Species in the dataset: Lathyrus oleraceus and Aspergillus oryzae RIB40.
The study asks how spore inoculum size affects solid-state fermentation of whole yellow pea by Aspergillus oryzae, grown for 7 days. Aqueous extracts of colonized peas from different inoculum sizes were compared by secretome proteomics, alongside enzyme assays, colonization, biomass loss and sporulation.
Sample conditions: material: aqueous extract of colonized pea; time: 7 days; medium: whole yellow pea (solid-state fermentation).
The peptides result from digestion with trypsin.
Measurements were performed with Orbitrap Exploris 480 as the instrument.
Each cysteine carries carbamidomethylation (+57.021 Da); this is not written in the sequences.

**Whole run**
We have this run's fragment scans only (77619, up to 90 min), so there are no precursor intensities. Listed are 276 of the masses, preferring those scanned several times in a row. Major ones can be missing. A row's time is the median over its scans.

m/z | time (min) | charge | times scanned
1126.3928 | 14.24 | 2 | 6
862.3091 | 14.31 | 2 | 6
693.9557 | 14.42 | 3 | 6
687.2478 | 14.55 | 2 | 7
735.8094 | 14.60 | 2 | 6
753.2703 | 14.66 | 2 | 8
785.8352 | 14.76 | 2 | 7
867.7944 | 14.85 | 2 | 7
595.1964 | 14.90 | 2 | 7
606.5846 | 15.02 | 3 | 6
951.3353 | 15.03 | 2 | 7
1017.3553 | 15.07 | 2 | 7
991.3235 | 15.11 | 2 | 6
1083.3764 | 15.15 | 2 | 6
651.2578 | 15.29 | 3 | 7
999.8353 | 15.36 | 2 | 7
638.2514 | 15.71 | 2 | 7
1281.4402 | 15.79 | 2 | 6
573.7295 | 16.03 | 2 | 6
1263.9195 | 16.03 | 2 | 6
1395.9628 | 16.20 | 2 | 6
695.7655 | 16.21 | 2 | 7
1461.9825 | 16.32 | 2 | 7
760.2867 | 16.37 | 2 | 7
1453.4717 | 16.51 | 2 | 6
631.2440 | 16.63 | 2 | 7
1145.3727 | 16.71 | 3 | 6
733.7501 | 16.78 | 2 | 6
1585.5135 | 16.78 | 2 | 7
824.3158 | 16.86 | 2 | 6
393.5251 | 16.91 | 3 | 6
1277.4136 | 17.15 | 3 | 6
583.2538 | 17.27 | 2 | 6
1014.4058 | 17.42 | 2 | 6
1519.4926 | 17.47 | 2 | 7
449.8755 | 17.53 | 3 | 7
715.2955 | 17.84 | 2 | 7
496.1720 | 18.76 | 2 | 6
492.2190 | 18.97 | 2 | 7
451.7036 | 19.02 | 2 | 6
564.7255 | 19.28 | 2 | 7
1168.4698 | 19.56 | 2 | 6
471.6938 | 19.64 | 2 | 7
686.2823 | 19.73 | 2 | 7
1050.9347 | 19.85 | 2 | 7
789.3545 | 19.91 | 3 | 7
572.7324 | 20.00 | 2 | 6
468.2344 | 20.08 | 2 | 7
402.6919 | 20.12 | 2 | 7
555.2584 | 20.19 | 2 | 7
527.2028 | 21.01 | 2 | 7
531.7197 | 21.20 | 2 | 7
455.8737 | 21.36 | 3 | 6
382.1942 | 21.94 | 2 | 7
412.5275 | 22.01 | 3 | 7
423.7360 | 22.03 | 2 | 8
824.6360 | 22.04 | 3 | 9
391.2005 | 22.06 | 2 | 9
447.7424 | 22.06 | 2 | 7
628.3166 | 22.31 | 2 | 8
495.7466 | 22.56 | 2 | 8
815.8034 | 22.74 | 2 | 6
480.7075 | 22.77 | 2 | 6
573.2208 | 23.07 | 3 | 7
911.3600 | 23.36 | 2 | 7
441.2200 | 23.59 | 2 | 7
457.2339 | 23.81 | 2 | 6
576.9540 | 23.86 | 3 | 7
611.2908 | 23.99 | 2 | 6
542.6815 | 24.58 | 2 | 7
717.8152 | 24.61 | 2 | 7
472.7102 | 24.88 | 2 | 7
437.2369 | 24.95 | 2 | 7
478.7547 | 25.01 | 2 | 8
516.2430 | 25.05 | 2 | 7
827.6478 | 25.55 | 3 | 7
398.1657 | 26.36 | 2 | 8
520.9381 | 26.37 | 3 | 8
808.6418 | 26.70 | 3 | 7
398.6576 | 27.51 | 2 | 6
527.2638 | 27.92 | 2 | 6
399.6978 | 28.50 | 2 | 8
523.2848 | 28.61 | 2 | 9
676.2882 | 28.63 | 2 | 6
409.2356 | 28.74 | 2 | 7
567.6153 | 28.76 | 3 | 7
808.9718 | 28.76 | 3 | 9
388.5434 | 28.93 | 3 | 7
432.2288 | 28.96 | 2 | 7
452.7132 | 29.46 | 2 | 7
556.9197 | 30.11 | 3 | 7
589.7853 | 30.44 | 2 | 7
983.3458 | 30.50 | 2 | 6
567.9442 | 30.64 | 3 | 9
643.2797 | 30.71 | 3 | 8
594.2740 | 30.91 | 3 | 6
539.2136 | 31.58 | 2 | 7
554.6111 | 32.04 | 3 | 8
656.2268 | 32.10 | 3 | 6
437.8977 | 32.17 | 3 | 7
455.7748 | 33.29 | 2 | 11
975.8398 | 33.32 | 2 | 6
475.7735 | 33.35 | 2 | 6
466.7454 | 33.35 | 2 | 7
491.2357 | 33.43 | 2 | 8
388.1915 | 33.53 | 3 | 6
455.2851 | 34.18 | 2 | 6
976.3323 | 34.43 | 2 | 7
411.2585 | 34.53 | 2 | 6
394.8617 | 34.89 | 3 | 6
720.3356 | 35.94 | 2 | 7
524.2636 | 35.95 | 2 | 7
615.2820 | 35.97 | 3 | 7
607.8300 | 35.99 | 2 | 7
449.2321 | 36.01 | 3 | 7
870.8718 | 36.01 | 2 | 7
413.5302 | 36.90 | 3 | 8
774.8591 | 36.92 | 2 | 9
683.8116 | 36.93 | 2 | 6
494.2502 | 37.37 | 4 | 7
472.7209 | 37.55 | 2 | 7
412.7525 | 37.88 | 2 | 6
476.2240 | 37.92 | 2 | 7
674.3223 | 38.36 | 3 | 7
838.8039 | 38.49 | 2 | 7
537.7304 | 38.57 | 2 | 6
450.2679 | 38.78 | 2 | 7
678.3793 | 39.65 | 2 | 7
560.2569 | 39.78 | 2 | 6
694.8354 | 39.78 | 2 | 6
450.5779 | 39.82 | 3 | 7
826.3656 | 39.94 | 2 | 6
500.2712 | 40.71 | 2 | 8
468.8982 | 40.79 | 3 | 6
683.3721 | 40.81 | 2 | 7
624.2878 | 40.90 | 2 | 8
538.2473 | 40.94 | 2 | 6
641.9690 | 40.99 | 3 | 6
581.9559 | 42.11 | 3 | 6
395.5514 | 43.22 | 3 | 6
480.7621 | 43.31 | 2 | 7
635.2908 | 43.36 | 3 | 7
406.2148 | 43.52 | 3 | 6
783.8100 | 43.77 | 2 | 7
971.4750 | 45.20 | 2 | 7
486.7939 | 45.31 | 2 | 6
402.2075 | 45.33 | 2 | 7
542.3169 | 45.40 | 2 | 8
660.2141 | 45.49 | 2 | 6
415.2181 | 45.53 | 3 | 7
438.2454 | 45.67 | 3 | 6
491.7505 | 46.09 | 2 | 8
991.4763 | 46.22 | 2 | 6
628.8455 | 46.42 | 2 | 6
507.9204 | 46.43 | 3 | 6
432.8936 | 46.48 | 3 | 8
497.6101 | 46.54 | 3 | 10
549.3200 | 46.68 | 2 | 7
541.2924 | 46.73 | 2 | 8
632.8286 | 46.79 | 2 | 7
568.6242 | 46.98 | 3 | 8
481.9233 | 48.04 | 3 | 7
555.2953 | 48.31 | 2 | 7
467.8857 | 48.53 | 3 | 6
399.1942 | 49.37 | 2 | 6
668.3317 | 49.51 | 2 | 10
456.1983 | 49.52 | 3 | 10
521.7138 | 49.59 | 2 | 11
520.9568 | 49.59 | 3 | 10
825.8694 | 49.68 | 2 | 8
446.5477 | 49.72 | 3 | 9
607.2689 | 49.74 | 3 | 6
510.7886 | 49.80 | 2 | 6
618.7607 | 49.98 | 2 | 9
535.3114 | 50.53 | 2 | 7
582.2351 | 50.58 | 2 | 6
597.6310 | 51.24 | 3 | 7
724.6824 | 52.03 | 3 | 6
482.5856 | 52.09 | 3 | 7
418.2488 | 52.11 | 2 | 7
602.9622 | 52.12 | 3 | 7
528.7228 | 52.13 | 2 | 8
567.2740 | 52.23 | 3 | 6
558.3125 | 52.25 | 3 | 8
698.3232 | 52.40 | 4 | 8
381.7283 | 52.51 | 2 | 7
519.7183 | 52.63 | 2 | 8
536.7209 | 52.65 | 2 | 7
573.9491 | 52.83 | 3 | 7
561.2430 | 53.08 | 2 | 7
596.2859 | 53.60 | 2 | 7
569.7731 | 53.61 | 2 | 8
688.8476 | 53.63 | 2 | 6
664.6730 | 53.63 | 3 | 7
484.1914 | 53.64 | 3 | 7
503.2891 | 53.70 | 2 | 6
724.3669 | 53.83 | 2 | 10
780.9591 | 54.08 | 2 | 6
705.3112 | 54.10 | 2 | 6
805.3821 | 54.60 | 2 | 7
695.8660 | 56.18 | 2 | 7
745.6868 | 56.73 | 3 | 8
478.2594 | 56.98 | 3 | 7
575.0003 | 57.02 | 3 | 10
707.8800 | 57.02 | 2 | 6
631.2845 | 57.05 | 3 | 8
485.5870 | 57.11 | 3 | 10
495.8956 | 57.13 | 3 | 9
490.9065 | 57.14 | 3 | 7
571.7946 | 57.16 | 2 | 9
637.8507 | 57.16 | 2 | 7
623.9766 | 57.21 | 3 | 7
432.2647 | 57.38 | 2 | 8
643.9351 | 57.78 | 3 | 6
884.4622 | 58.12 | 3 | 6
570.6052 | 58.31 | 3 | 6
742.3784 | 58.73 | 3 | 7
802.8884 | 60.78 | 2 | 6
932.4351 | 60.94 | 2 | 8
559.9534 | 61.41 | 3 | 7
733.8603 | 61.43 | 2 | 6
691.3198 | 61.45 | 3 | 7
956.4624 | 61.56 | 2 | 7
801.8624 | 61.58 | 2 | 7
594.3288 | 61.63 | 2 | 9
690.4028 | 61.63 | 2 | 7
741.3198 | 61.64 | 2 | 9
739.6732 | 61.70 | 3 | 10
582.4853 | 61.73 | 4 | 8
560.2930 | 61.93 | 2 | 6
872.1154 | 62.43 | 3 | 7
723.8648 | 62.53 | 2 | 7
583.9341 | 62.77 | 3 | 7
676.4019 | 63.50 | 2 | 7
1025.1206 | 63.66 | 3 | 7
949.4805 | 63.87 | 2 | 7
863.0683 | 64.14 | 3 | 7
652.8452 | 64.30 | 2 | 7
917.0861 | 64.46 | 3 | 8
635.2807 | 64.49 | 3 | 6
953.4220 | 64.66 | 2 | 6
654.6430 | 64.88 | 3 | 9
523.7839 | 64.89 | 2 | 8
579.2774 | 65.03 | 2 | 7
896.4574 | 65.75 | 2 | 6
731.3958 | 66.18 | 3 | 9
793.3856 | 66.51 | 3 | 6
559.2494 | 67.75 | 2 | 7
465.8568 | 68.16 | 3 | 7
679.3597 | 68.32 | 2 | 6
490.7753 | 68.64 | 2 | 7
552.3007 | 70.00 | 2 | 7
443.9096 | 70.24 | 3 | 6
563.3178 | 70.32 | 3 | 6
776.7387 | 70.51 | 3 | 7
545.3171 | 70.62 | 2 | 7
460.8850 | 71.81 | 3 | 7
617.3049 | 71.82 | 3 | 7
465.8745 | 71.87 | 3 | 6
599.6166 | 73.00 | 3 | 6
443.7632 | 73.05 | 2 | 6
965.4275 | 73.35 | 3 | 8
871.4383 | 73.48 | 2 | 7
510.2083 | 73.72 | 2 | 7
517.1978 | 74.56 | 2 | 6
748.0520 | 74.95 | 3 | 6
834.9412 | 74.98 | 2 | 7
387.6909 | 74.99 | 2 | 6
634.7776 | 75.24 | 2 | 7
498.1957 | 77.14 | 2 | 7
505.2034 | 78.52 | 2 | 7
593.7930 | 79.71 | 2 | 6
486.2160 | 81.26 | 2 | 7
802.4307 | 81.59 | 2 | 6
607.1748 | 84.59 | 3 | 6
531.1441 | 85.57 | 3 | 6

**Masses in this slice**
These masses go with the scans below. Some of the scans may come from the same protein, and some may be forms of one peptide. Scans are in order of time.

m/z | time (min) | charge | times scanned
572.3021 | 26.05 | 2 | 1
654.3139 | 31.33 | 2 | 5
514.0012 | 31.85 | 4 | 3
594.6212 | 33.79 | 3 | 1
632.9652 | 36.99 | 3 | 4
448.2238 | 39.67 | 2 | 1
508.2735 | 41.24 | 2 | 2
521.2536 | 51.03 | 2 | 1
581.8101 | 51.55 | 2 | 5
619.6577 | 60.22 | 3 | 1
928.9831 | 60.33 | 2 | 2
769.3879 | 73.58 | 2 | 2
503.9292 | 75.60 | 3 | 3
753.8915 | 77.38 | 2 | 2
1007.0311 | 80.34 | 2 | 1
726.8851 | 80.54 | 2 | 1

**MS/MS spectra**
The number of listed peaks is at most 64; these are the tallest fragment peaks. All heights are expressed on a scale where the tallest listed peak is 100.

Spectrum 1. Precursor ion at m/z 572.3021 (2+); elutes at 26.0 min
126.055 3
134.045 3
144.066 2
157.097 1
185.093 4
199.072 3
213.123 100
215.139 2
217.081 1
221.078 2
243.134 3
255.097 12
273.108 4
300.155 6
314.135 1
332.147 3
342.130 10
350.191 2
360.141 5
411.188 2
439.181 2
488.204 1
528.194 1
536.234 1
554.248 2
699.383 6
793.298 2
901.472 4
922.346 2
Ions assigned: no assignments
Best hit: unidentified

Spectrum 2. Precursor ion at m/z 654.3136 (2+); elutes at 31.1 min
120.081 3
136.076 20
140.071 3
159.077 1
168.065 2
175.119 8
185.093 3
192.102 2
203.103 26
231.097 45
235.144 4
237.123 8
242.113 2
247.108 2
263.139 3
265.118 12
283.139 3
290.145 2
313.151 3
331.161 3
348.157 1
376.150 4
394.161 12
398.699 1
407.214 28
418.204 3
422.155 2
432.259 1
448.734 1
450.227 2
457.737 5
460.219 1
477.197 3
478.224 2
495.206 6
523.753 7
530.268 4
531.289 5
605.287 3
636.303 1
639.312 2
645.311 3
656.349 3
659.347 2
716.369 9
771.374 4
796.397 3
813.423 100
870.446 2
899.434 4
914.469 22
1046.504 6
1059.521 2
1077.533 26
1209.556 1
Ions assigned: 136.076 Y immonium, 175.119 y1, 203.103 a2, 231.097 b2, 237.123 int YT-CO, 247.108 int YT-H2O, 265.118 int YT, 283.139 int PGQ, 290.145 y2, 376.150 b3-H2O, 394.161 b3, 398.699 y7-NH3++, 407.214 y7++, 418.204 y3, 448.734 y8-H2O++, 457.737 y8++, 477.197 b4-H2O, 495.206 b4, 530.268 y9-H2O++, 531.289 y4, 639.312 int PGQLQD, 645.311 precursor-H2O++, 659.347 y5, 716.369 y6, 796.397 y7-NH3, 813.423 y7, 914.469 y8, 1059.521 y9-H2O, 1077.533 y9
Best hit: TEYTPGQLQDR
Certainty: 0.99

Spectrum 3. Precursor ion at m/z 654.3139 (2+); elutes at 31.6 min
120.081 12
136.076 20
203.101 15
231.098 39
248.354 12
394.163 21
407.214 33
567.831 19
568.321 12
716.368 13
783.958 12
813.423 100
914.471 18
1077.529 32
The same precursor as scan 2 and at about the same time. Shared peaks include that scan's b2, b3, y6, y7, y7++, y8 and y9.
Ions assigned: 136.076 Y immonium, 203.101 a2, 231.098 b2, 394.163 b3, 407.214 y7++, 716.368 y6, 813.423 y7, 914.471 y8, 1077.529 y9
Best hit: TEYTPGQLQDR
Certainty: 0.90

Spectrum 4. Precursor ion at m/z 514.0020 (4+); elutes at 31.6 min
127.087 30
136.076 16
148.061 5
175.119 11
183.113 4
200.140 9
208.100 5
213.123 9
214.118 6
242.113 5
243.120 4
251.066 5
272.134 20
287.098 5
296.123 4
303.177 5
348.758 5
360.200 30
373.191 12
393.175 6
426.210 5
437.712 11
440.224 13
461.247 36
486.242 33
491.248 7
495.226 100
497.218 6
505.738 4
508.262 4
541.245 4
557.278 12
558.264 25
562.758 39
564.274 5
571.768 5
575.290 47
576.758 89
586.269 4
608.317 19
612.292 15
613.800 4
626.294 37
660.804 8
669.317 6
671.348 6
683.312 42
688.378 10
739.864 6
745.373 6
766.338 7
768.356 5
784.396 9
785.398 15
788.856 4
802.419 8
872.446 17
Ions assigned: 136.076 Y immonium, 175.119 y1, 214.118 int VN, 272.134 b2, 303.177 y2, 360.200 y3, 373.191 b7++, 437.712 b8++, 440.224 b4, 461.247 y4, 495.226 b9++, 557.278 y5-H2O, 558.264 y5-NH3, 575.290 y5, 576.758 b10++, 608.317 b6, 626.294 b11++, 671.348 y6-NH3, 683.312 b12++, 688.378 y6, 739.864 b13++, 745.373 b7, 785.398 y7-NH3, 802.419 y7
Best hit: RDPAPAHEDYVNLNTGQR
Certainty: 0.99

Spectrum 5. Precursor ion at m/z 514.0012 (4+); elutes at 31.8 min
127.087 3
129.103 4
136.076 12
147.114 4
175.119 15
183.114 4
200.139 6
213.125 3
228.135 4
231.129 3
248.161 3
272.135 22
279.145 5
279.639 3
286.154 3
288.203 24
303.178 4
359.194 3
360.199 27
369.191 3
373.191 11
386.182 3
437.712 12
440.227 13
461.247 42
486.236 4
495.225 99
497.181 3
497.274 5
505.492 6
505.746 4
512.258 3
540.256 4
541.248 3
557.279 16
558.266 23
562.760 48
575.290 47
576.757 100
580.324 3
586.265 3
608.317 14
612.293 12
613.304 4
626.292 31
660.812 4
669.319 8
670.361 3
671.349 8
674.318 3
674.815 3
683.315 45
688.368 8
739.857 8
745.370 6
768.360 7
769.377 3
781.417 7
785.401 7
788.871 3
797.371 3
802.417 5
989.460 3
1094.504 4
Same precursor as scan 4 and at about the same time. Shared peaks include scan 4's b13++, y1, y2, y3, y4, y5, y6 and y7.
Ions assigned: 136.076 Y immonium, 175.119 y1, 200.139 int NL-CO, 228.135 int NL, 231.129 y4++, 272.135 b2, 279.145 y5-H2O++, 279.639 y5-NH3++, 286.154 y2-NH3, 303.178 y2, 360.199 y3, 369.191 b3, 373.191 b7++, 437.712 b8++, 440.227 b4, 461.247 y4, 495.225 b9++, 557.279 y5-H2O, 558.266 y5-NH3, 575.290 y5, 576.757 b10++, 580.324 a6, 608.317 b6, 626.292 b11++, 670.361 y6-H2O, 671.349 y6-NH3, 683.315 b12++, 688.368 y6, 739.857 b13++, 745.370 b7, 802.417 y7
Best hit: RDPAPAHEDYVNLNTGQR
Certainty: 0.99

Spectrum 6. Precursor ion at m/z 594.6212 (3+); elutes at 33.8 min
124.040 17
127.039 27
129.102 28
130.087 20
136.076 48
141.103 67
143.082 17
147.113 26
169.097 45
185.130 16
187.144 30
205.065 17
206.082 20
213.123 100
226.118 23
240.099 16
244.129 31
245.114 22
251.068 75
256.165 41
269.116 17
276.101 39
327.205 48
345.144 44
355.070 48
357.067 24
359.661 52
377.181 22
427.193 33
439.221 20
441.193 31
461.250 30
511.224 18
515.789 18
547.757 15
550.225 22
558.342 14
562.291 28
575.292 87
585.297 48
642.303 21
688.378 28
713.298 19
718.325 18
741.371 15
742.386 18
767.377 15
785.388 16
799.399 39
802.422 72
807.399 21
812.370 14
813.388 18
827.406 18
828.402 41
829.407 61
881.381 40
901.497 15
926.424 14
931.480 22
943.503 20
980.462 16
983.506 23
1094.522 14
Compared with scan 5, this peptide measures about 271.13 Da lighter. Shared peaks include that scan's y4, y5, y6 and y7. Shifted by that mass, divided by the ion's charge: scan 5's b4 to 169.097 (b2 here), b9++ to 359.661 (b7++ here), b10++ to 441.193 (b8++ here), b12++ to 547.757 (b10++ here).
Ions assigned: 136.076 Y immonium, 141.103 a2, 169.097 b2, 327.205 int VNL, 359.661 b7++, 441.193 b8++, 461.250 y4, 547.757 b10++, 575.292 y5, 688.378 y6, 713.298 int PAHEDY, 718.325 b7, 785.388 y7-NH3, 802.422 y7, 807.399 y14++, 881.381 b8, 901.497 y8, 980.462 b9
Best hit: PAPAHEDYVNLNTGQR
Certainty: 0.90

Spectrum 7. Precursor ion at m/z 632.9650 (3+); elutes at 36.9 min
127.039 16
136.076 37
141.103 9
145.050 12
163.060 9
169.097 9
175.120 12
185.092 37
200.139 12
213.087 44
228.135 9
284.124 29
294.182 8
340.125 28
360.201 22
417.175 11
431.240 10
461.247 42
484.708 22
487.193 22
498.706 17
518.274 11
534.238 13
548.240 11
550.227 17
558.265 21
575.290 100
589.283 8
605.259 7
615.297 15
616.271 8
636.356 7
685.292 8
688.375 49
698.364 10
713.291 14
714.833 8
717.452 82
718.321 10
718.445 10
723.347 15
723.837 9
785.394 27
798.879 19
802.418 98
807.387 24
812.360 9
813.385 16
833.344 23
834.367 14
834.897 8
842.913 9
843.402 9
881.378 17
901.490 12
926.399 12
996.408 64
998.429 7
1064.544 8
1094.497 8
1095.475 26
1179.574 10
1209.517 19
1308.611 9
Compared with scan 6, the neutral mass is about 115.03 Da heavier. Shared peaks include scan 6's y4, y5, y6, y7, y8 and y14++. Shifted by that mass, divided by the ion's charge: scan 6's b2 to 284.124 (b3 here), b7 to 833.344 (b8 here), b7++ to 417.175 (b8++ here), b8 to 996.408 (b9 here), b8++ to 498.706 (b9++ here).
Ions assigned: 136.076 Y immonium, 141.103 int PA-CO, 169.097 int PA, 175.120 y1, 185.092 a2, 200.139 int NL-CO, 213.087 b2, 228.135 int NL, 284.124 b3, 360.201 y3, 417.175 b8++, 461.247 y4, 498.706 b9++, 548.240 b10++, 550.227 int PAHED, 558.265 y5-NH3, 575.290 y5, 605.259 b11++, 688.375 y6, 713.291 int PAHEDY, 714.833 y12-NH3++, 718.321 b7, 723.347 y12++, 785.394 y7-NH3, 798.879 y14-NH3++, 802.418 y7, 807.387 y14++, 833.344 b8, 842.913 y15++, 901.490 y8, 996.408 b9, 1064.544 y9, 1095.475 b10, 1179.574 y10, 1209.517 b11, 1308.611 y11
Best hit: DPAPAHEDYVNLNTGQR
Certainty: 0.99

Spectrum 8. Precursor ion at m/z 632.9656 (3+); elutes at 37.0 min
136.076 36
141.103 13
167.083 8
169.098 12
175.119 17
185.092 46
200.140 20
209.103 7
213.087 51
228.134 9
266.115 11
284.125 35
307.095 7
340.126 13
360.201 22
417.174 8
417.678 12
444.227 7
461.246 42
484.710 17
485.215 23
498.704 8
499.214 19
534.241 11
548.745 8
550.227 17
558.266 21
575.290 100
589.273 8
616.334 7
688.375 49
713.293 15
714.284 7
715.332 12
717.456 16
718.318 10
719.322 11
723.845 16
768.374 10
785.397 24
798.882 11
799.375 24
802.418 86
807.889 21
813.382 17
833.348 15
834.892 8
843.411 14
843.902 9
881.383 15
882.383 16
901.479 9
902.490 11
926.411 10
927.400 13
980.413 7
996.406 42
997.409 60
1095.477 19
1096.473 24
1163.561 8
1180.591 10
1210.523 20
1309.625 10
The same precursor as scan 7 and at about the same time. Recurring here: that scan's b10, y1, y3, y4, y5, y6, y7 and y8.
Ions assigned: 136.076 Y immonium, 141.103 int PA-CO, 169.098 int PA, 175.119 y1, 185.092 a2, 200.140 int NL-CO, 209.103 int AH, 213.087 b2, 228.134 int NL, 266.115 b3-H2O, 284.125 b3, 360.201 y3, 417.174 b8++, 461.246 y4, 498.704 b9++, 550.227 int PAHED, 558.266 y5-NH3, 575.290 y5, 589.273 b6, 688.375 y6, 713.293 int PAHEDY, 718.318 b7, 785.397 y7-NH3, 798.882 y14-NH3++, 802.418 y7, 833.348 b8, 901.479 y8, 996.406 b9, 1095.477 b10, 1096.473 b10 iso1
Best hit: DPAPAHEDYVNLNTGQR
Certainty: 0.99

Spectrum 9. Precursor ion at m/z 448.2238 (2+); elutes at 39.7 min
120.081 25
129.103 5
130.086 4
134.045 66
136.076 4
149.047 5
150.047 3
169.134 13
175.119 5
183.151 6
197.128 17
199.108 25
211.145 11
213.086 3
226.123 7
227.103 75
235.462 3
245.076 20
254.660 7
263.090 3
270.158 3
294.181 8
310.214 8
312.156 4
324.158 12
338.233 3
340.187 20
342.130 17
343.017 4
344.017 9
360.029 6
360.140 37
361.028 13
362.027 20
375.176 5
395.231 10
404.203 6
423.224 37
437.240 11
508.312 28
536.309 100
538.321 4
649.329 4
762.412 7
Ions assigned: 134.045 y1, 169.134 int PV-CO, 183.151 a2, 197.128 int PV, 199.108 int PE-CO, 211.145 b2, 227.103 int PE, 245.076 y2-H2O, 263.090 y2, 294.181 int PVP, 324.158 int PEP, 340.187 b3, 342.130 y3-H2O, 360.140 y3, 423.224 int PEPV, 437.240 b4, 508.312 a5, 536.309 b5, 762.412 b7
Best hit: IPEPVPED
Certainty: 0.99

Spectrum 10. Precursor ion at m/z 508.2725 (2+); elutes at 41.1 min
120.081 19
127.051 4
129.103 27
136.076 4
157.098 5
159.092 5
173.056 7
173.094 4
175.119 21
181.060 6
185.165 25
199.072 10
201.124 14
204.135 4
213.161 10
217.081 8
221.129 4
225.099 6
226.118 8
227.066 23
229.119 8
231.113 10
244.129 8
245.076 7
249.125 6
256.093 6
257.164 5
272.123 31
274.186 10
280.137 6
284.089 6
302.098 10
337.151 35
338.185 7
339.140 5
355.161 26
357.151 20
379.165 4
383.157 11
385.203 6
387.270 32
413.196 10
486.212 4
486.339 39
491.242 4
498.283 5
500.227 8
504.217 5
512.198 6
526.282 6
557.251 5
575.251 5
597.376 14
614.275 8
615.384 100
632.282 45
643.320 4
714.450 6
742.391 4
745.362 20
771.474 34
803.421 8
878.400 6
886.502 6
Ions assigned: 129.103 int GV-CO, 157.098 int GV, 173.056 int DG, 175.119 y1, 185.165 int VI-CO, 201.124 int VE-CO, 213.161 int VI, 217.081 a2, 227.066 b2-H2O, 229.119 int VE, 245.076 b2, 257.164 y2-NH3, 272.123 int DGV, 274.186 y2, 284.089 b3-H2O, 302.098 b3, 383.157 b4-H2O, 387.270 y3, 486.339 y4, 512.198 b5-H2O, 597.376 y5-H2O, 615.384 y5, 714.450 y6, 771.474 y7, 886.502 y8
Best hit: EDGVEVIVR
Certainty: 0.99

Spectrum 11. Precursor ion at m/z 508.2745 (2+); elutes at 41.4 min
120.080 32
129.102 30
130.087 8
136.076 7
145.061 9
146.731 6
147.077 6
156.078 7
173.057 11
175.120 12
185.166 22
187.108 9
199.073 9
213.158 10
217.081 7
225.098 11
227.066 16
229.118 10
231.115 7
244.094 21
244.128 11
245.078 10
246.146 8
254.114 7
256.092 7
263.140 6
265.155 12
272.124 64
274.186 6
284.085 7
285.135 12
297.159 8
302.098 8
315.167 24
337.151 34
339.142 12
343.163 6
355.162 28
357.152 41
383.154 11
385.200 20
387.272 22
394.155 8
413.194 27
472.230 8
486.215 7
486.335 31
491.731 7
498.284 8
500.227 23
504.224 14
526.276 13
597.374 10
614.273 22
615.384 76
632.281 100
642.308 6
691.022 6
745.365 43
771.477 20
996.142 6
The same precursor as scan 10 and at about the same time. Shared peaks include that scan's b2, b3, y1, y2, y3, y4, y5 and y7.
Ions assigned: 175.120 y1, 217.081 a2, 227.066 b2-H2O, 245.078 b2, 272.124 int DGV, 274.186 y2, 284.085 b3-H2O, 302.098 b3, 383.154 b4-H2O, 387.272 y3, 486.335 y4, 597.374 y5-H2O, 615.384 y5, 771.477 y7
Best hit: EDGVEVIVR
Certainty: 0.99

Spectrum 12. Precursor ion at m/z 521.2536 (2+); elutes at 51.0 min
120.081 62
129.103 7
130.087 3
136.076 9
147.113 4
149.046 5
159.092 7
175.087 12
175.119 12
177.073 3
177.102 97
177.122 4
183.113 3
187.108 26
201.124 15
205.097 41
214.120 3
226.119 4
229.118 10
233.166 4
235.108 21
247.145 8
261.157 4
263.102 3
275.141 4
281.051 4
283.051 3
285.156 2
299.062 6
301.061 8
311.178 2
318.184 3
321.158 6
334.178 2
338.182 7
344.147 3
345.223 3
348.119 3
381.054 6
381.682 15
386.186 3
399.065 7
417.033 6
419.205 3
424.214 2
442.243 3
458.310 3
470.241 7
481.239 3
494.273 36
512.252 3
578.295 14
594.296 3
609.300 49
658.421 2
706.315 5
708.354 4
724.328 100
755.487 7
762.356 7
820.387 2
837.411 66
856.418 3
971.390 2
Ions assigned: 120.081 F immonium, 136.076 Y immonium, 175.119 y1, 177.102 a2, 201.124 int LD-CO, 205.097 b2, 229.118 int LD, 318.184 b3, 321.158 y2-NH3, 338.182 y2, 344.147 int LDD, 419.205 y7++, 494.273 y4, 512.252 precursor-H2O++, 609.300 y5, 706.315 y6-H2O, 724.328 y6, 820.387 y7-NH3, 837.411 y7
Best hit: GFLDDGVYR
Certainty: 0.99

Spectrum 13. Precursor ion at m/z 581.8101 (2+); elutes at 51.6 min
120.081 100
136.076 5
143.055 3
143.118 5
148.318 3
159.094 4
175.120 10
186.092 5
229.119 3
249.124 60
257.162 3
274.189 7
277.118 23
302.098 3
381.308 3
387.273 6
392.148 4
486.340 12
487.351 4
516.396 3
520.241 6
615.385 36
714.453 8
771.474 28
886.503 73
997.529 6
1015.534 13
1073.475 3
Against scan 11, this peptide measures about 147.07 Da heavier. Shared peaks include scan 11's y1, y2, y3, y4, y5 and y7. Moved by the same mass: scan 11's b2 to 392.148 (b3 here).
Ions assigned: 120.081 F immonium, 175.120 y1, 229.119 int VE, 249.124 a2, 257.162 y2-NH3, 274.189 y2, 277.118 b2, 302.098 int EDG, 387.273 y3, 392.148 b3, 486.340 y4, 615.385 y5, 714.453 y6, 771.474 y7, 886.503 y8, 997.529 y9-H2O, 1015.534 y9
Best hit: FEDGVEVIVR
Certainty: 0.99

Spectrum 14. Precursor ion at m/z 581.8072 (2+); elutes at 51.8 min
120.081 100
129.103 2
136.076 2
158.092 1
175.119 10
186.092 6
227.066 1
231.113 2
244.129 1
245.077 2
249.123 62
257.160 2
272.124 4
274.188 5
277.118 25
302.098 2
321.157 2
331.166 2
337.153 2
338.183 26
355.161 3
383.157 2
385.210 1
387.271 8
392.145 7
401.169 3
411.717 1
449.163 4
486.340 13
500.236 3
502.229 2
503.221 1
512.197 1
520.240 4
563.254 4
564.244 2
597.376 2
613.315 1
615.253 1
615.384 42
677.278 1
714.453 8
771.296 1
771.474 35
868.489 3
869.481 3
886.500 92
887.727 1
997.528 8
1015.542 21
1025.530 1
Same precursor as scan 13 and at about the same time. Recurring here: scan 13's y2, y3, y4, y5, y6, y7, y8 and y9.
Ions assigned: 120.081 F immonium, 158.092 y1-NH3, 175.119 y1, 227.066 int ED-H2O, 245.077 int ED, 249.123 a2, 257.160 y2-NH3, 272.124 int DGV, 274.188 y2, 277.118 b2, 302.098 int EDG, 385.210 int GVEV, 387.271 y3, 392.145 b3, 401.169 int EDGV, 449.163 b4, 486.340 y4, 597.376 y5-H2O, 615.384 y5, 677.278 b6, 714.453 y6, 771.474 y7, 868.489 y8-H2O, 869.481 y8-NH3, 886.500 y8, 997.528 y9-H2O, 1015.542 y9
Best hit: FEDGVEVIVR
Certainty: 0.99

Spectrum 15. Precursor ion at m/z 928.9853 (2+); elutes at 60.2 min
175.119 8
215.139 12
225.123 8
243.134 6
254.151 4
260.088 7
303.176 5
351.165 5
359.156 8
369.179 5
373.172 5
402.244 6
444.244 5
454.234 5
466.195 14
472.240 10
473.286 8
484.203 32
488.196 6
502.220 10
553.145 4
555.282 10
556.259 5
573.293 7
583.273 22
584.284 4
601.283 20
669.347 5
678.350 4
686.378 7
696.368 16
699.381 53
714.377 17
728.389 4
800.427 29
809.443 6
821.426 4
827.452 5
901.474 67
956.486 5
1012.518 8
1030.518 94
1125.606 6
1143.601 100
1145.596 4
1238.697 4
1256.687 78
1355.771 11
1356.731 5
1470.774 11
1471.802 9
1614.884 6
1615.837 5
Ions assigned: 175.119 y1, 215.139 a2, 225.123 b2-H2O, 243.134 b2, 260.088 int GSD, 303.176 y2, 359.156 int GSDV, 369.179 b4-H2O, 373.172 int LGSD, 402.244 y3, 473.286 y4, 484.203 b5-H2O, 502.220 b5, 573.293 a6, 583.273 b6-H2O, 601.283 b6, 699.381 y6, 800.427 y7, 809.443 b8-H2O, 827.452 b8, 901.474 y8, 956.486 b9, 1012.518 y9-H2O, 1030.518 y9, 1143.601 y10, 1256.687 y11, 1355.771 y12, 1470.774 y13
Best hit: ELGSDVLLETTPEAVQR
Certainty: 0.99

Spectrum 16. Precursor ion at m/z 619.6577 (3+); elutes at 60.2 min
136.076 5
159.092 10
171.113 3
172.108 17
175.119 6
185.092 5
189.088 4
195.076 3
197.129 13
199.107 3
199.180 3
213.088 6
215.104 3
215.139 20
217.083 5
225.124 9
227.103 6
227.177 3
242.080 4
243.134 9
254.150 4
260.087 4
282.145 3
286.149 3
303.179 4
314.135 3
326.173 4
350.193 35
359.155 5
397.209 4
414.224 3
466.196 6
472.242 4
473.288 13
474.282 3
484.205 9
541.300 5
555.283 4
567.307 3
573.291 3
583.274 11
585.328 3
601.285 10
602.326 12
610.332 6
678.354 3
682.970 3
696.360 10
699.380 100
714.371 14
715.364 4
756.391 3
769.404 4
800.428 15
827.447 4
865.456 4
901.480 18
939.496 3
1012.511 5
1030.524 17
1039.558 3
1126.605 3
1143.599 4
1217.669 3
Same neutral mass as scan 15, in a different charge state and at about the same time. Shared peaks include that scan's y1, y2, y4, y6, y7, y8, y9 and y10.
Ions assigned: 171.113 int LG, 175.119 y1, 199.107 int TP, 199.180 int LL-CO, 215.104 int DV, 215.139 a2, 225.124 b2-H2O, 227.103 int PE, 227.177 int LL, 242.080 int GSD-H2O, 243.134 b2, 260.087 int GSD, 282.145 b3-H2O, 286.149 y2-NH3, 303.179 y2, 350.193 y6++, 359.155 int GSDV, 397.209 int PEAV, 473.288 y4, 484.205 b5-H2O, 573.291 a6, 583.274 b6-H2O, 601.285 b6, 602.326 y5, 696.360 b7-H2O, 699.380 y6, 714.371 b7, 800.428 y7, 827.447 b8, 901.480 y8, 1012.511 y9-H2O, 1030.524 y9, 1143.599 y10
Best hit: ELGSDVLLETTPEAVQR
Certainty: 0.99

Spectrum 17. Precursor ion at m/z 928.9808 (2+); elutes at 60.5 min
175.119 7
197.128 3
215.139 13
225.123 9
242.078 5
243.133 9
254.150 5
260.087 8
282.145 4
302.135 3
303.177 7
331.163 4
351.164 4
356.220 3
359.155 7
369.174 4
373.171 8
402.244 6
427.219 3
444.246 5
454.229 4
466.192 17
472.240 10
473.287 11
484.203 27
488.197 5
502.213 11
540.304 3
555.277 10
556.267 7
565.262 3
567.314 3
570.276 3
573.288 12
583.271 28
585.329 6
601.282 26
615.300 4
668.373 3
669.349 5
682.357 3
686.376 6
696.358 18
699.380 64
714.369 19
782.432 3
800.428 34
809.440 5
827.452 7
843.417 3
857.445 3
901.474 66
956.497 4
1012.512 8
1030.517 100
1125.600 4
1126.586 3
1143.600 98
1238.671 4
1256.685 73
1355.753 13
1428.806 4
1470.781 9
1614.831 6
The same neutral mass as scan 16, in a different charge state and at about the same time. The peaks in common include scan 16's y1, y2, y4, y6, y7, y8, y9 and y10.
Ions assigned: 175.119 y1, 215.139 a2, 225.123 b2-H2O, 242.078 int GSD-H2O, 243.133 b2, 260.087 int GSD, 282.145 b3-H2O, 302.135 int SDV, 303.177 y2, 356.220 int LLE, 359.155 int GSDV, 369.174 b4-H2O, 373.171 int LGSD, 402.244 y3, 473.287 y4, 484.203 b5-H2O, 502.213 b5, 573.288 a6, 583.271 b6-H2O, 601.282 b6, 682.357 y6-NH3, 686.376 a7, 696.358 b7-H2O, 699.380 y6, 714.369 b7, 800.428 y7, 809.440 b8-H2O, 827.452 b8, 901.474 y8, 956.497 b9, 1012.512 y9-H2O, 1030.517 y9, 1125.600 y10-H2O, 1143.600 y10, 1238.671 y11-H2O, 1256.685 y11, 1355.753 y12, 1470.781 y13, 1614.831 y15
Best hit: ELGSDVLLETTPEAVQR
Certainty: 0.99

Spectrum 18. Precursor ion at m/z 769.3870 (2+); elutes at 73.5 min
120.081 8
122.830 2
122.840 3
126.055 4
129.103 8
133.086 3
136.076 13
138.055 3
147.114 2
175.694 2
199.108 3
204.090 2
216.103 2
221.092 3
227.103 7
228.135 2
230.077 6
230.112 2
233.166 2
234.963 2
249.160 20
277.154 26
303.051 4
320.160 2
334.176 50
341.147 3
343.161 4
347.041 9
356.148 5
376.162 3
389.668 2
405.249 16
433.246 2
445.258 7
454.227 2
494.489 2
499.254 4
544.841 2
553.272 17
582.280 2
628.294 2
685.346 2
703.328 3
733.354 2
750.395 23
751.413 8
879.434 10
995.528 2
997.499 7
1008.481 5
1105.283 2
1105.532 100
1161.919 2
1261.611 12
Ions assigned: 120.081 F immonium, 136.076 Y immonium, 199.108 int PE-CO, 221.092 int YG, 227.103 int PE, 249.160 a2, 277.154 b2, 320.160 int YGV, 334.176 b3, 356.148 int PEE, 376.162 y2-NH3, 405.249 a4, 433.246 b4, 553.272 y8++, 750.395 y5, 879.434 y6, 1008.481 y7, 1105.532 y8, 1261.611 y10
Best hit: LYGVPEEPFIW[+31.9898]R
Certainty: 0.85

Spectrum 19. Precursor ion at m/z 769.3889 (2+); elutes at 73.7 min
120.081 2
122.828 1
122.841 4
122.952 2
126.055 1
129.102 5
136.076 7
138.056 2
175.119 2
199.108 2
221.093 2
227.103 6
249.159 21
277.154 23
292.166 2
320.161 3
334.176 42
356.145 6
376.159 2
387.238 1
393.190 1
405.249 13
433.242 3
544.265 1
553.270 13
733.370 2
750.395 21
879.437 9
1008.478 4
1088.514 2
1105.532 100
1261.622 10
Same precursor as scan 18 and at about the same time. Shared peaks include that scan's b3, b4, y5, y6, y7, y8, y8++ and y10.
Ions assigned: 120.081 F immonium, 136.076 Y immonium, 175.119 y1, 199.108 int PE-CO, 221.093 int YG, 227.103 int PE, 249.159 a2, 277.154 b2, 320.161 int YGV, 334.176 b3, 356.145 int PEE, 376.159 y2-NH3, 393.190 y2, 405.249 a4, 433.242 b4, 544.265 y8-H2O++, 553.270 y8++, 733.370 y5-NH3, 750.395 y5, 879.437 y6, 1008.478 y7, 1088.514 y8-NH3, 1105.532 y8, 1261.622 y10
Best hit: LYGVPEEPFIW[+31.9898]R
Certainty: 0.90

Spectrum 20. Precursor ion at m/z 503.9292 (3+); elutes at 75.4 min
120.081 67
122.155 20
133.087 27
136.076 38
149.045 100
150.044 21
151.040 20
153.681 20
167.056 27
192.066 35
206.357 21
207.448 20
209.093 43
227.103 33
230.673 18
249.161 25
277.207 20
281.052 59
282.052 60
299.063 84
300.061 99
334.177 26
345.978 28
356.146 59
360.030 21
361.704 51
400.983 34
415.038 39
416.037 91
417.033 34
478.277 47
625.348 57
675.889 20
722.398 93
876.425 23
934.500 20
Ions assigned: 120.081 F immonium, 136.076 Y immonium, 249.161 a2, 334.177 b3, 356.146 int PEE, 361.704 y5++, 478.277 y3, 625.348 y4, 722.398 y5
Best hit: LYGVPEEPFIW[+3.9949]R
Certainty: 0.40

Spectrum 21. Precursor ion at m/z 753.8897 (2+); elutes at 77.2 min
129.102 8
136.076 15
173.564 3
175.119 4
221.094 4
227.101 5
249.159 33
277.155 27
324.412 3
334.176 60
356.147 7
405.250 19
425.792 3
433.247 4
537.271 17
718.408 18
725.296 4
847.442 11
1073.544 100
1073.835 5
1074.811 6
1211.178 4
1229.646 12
Ions assigned: 136.076 Y immonium, 175.119 y1, 221.094 int YG, 227.101 int PE, 249.159 a2, 277.155 b2, 334.176 b3, 356.147 int PEE, 405.250 a4, 433.247 b4, 537.271 y8++, 718.408 y5, 847.442 y6, 1073.544 y8, 1229.646 y10
Best hit: LYGVPEEPFIWR as its M+1 isotope
Certainty: 0.99

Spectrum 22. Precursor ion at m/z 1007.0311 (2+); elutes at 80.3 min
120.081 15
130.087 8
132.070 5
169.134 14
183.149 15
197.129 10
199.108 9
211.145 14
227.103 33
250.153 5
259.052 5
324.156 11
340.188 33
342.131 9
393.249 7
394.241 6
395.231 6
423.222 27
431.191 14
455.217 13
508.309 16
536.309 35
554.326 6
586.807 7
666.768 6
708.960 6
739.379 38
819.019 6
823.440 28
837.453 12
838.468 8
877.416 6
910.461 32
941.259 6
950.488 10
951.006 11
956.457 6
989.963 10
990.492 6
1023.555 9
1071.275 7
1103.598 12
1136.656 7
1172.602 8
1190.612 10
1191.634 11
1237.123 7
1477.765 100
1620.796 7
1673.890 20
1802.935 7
Relative to scan 9, this peptide measures about 1117.61 Da heavier. Recurring here: scan 9's b2, b3 and b5. Shifted by that mass: that scan's y3 to 1477.765 (y13 here).
Ions assigned: 120.081 F immonium, 130.087 y1-NH3, 169.134 int PV-CO, 183.149 a2, 197.129 int PV, 199.108 int PE-CO, 211.145 b2, 227.103 int PE, 324.156 int PEP, 340.188 b3, 342.131 int PED, 393.249 y3, 423.222 int PEPV, 431.191 int PFAD, 455.217 int PEDL, 536.309 b5, 739.379 y13++, 823.440 y7, 837.453 y15++, 877.416 b8, 910.461 y8, 950.488 y17++, 1023.555 y9, 1103.598 b10, 1136.656 y10, 1172.602 b11-H2O, 1190.612 b11, 1477.765 y13, 1620.796 b15, 1673.890 y15, 1802.935 y16
Best hit: IPEPVPEDLISPFADFVK
Certainty: 0.99

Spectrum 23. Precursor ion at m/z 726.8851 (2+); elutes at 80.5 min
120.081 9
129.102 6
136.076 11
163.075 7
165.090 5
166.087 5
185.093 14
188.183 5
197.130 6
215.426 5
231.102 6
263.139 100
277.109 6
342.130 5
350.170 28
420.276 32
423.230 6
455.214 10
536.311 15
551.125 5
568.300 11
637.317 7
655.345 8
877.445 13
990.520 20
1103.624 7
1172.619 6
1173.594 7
Ions assigned: 120.081 F immonium, 166.087 y1, 185.093 int SP, 197.130 int PV, 263.139 y2, 342.130 int PED, 350.170 y3, 455.214 int PEDL, 536.311 b5, 568.300 int PEDLI, 877.445 b8, 990.520 b9, 1172.619 b11-H2O
Best hit: IPEPVPEDLISPF
Certainty: 0.99

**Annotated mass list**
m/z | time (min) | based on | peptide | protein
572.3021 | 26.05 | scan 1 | unassigned | -
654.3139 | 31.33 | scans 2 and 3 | TEYTPGQLQDR | cpaO
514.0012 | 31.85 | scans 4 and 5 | RDPAPAHEDYVNLNTGQR | cpaO
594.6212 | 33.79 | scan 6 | PAPAHEDYVNLNTGQR | cpaO
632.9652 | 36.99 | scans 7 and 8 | DPAPAHEDYVNLNTGQR | cpaO
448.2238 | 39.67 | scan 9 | IPEPVPED | cpaO
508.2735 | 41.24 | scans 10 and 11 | EDGVEVIVR | cpaO
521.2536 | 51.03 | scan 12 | GFLDDGVYR | cpaO
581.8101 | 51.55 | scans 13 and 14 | FEDGVEVIVR | cpaO
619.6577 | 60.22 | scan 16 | ELGSDVLLETTPEAVQR | cpaO
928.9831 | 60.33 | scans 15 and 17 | ELGSDVLLETTPEAVQR | cpaO
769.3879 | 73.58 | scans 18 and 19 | LYGVPEEPFIW[+31.9898]R | cpaO
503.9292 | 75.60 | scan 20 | LYGVPEEPFIW[+3.9949]R (only a guess) | cpaO, if the peptide is right
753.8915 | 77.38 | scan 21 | LYGVPEEPFIWR as its M+1 isotope | cpaO
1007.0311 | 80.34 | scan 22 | IPEPVPEDLISPFADFVK | cpaO
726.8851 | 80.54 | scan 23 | IPEPVPEDLISPF | cpaO

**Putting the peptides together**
- Scans 2, 3, 4, 5, 6, 7, 8, 9, 10, 11, 12, 13, 14, 15, 16, 17, 18, 19, 21, 22 and 23: 12 peptides of Beta-cyclopiazonate dehydrogenase (cpaO, Q2UG11). These scans cover residues 107-135, 149-175, 235-261 and 331-342 of its 455 residues. Scan 20 may belong here too.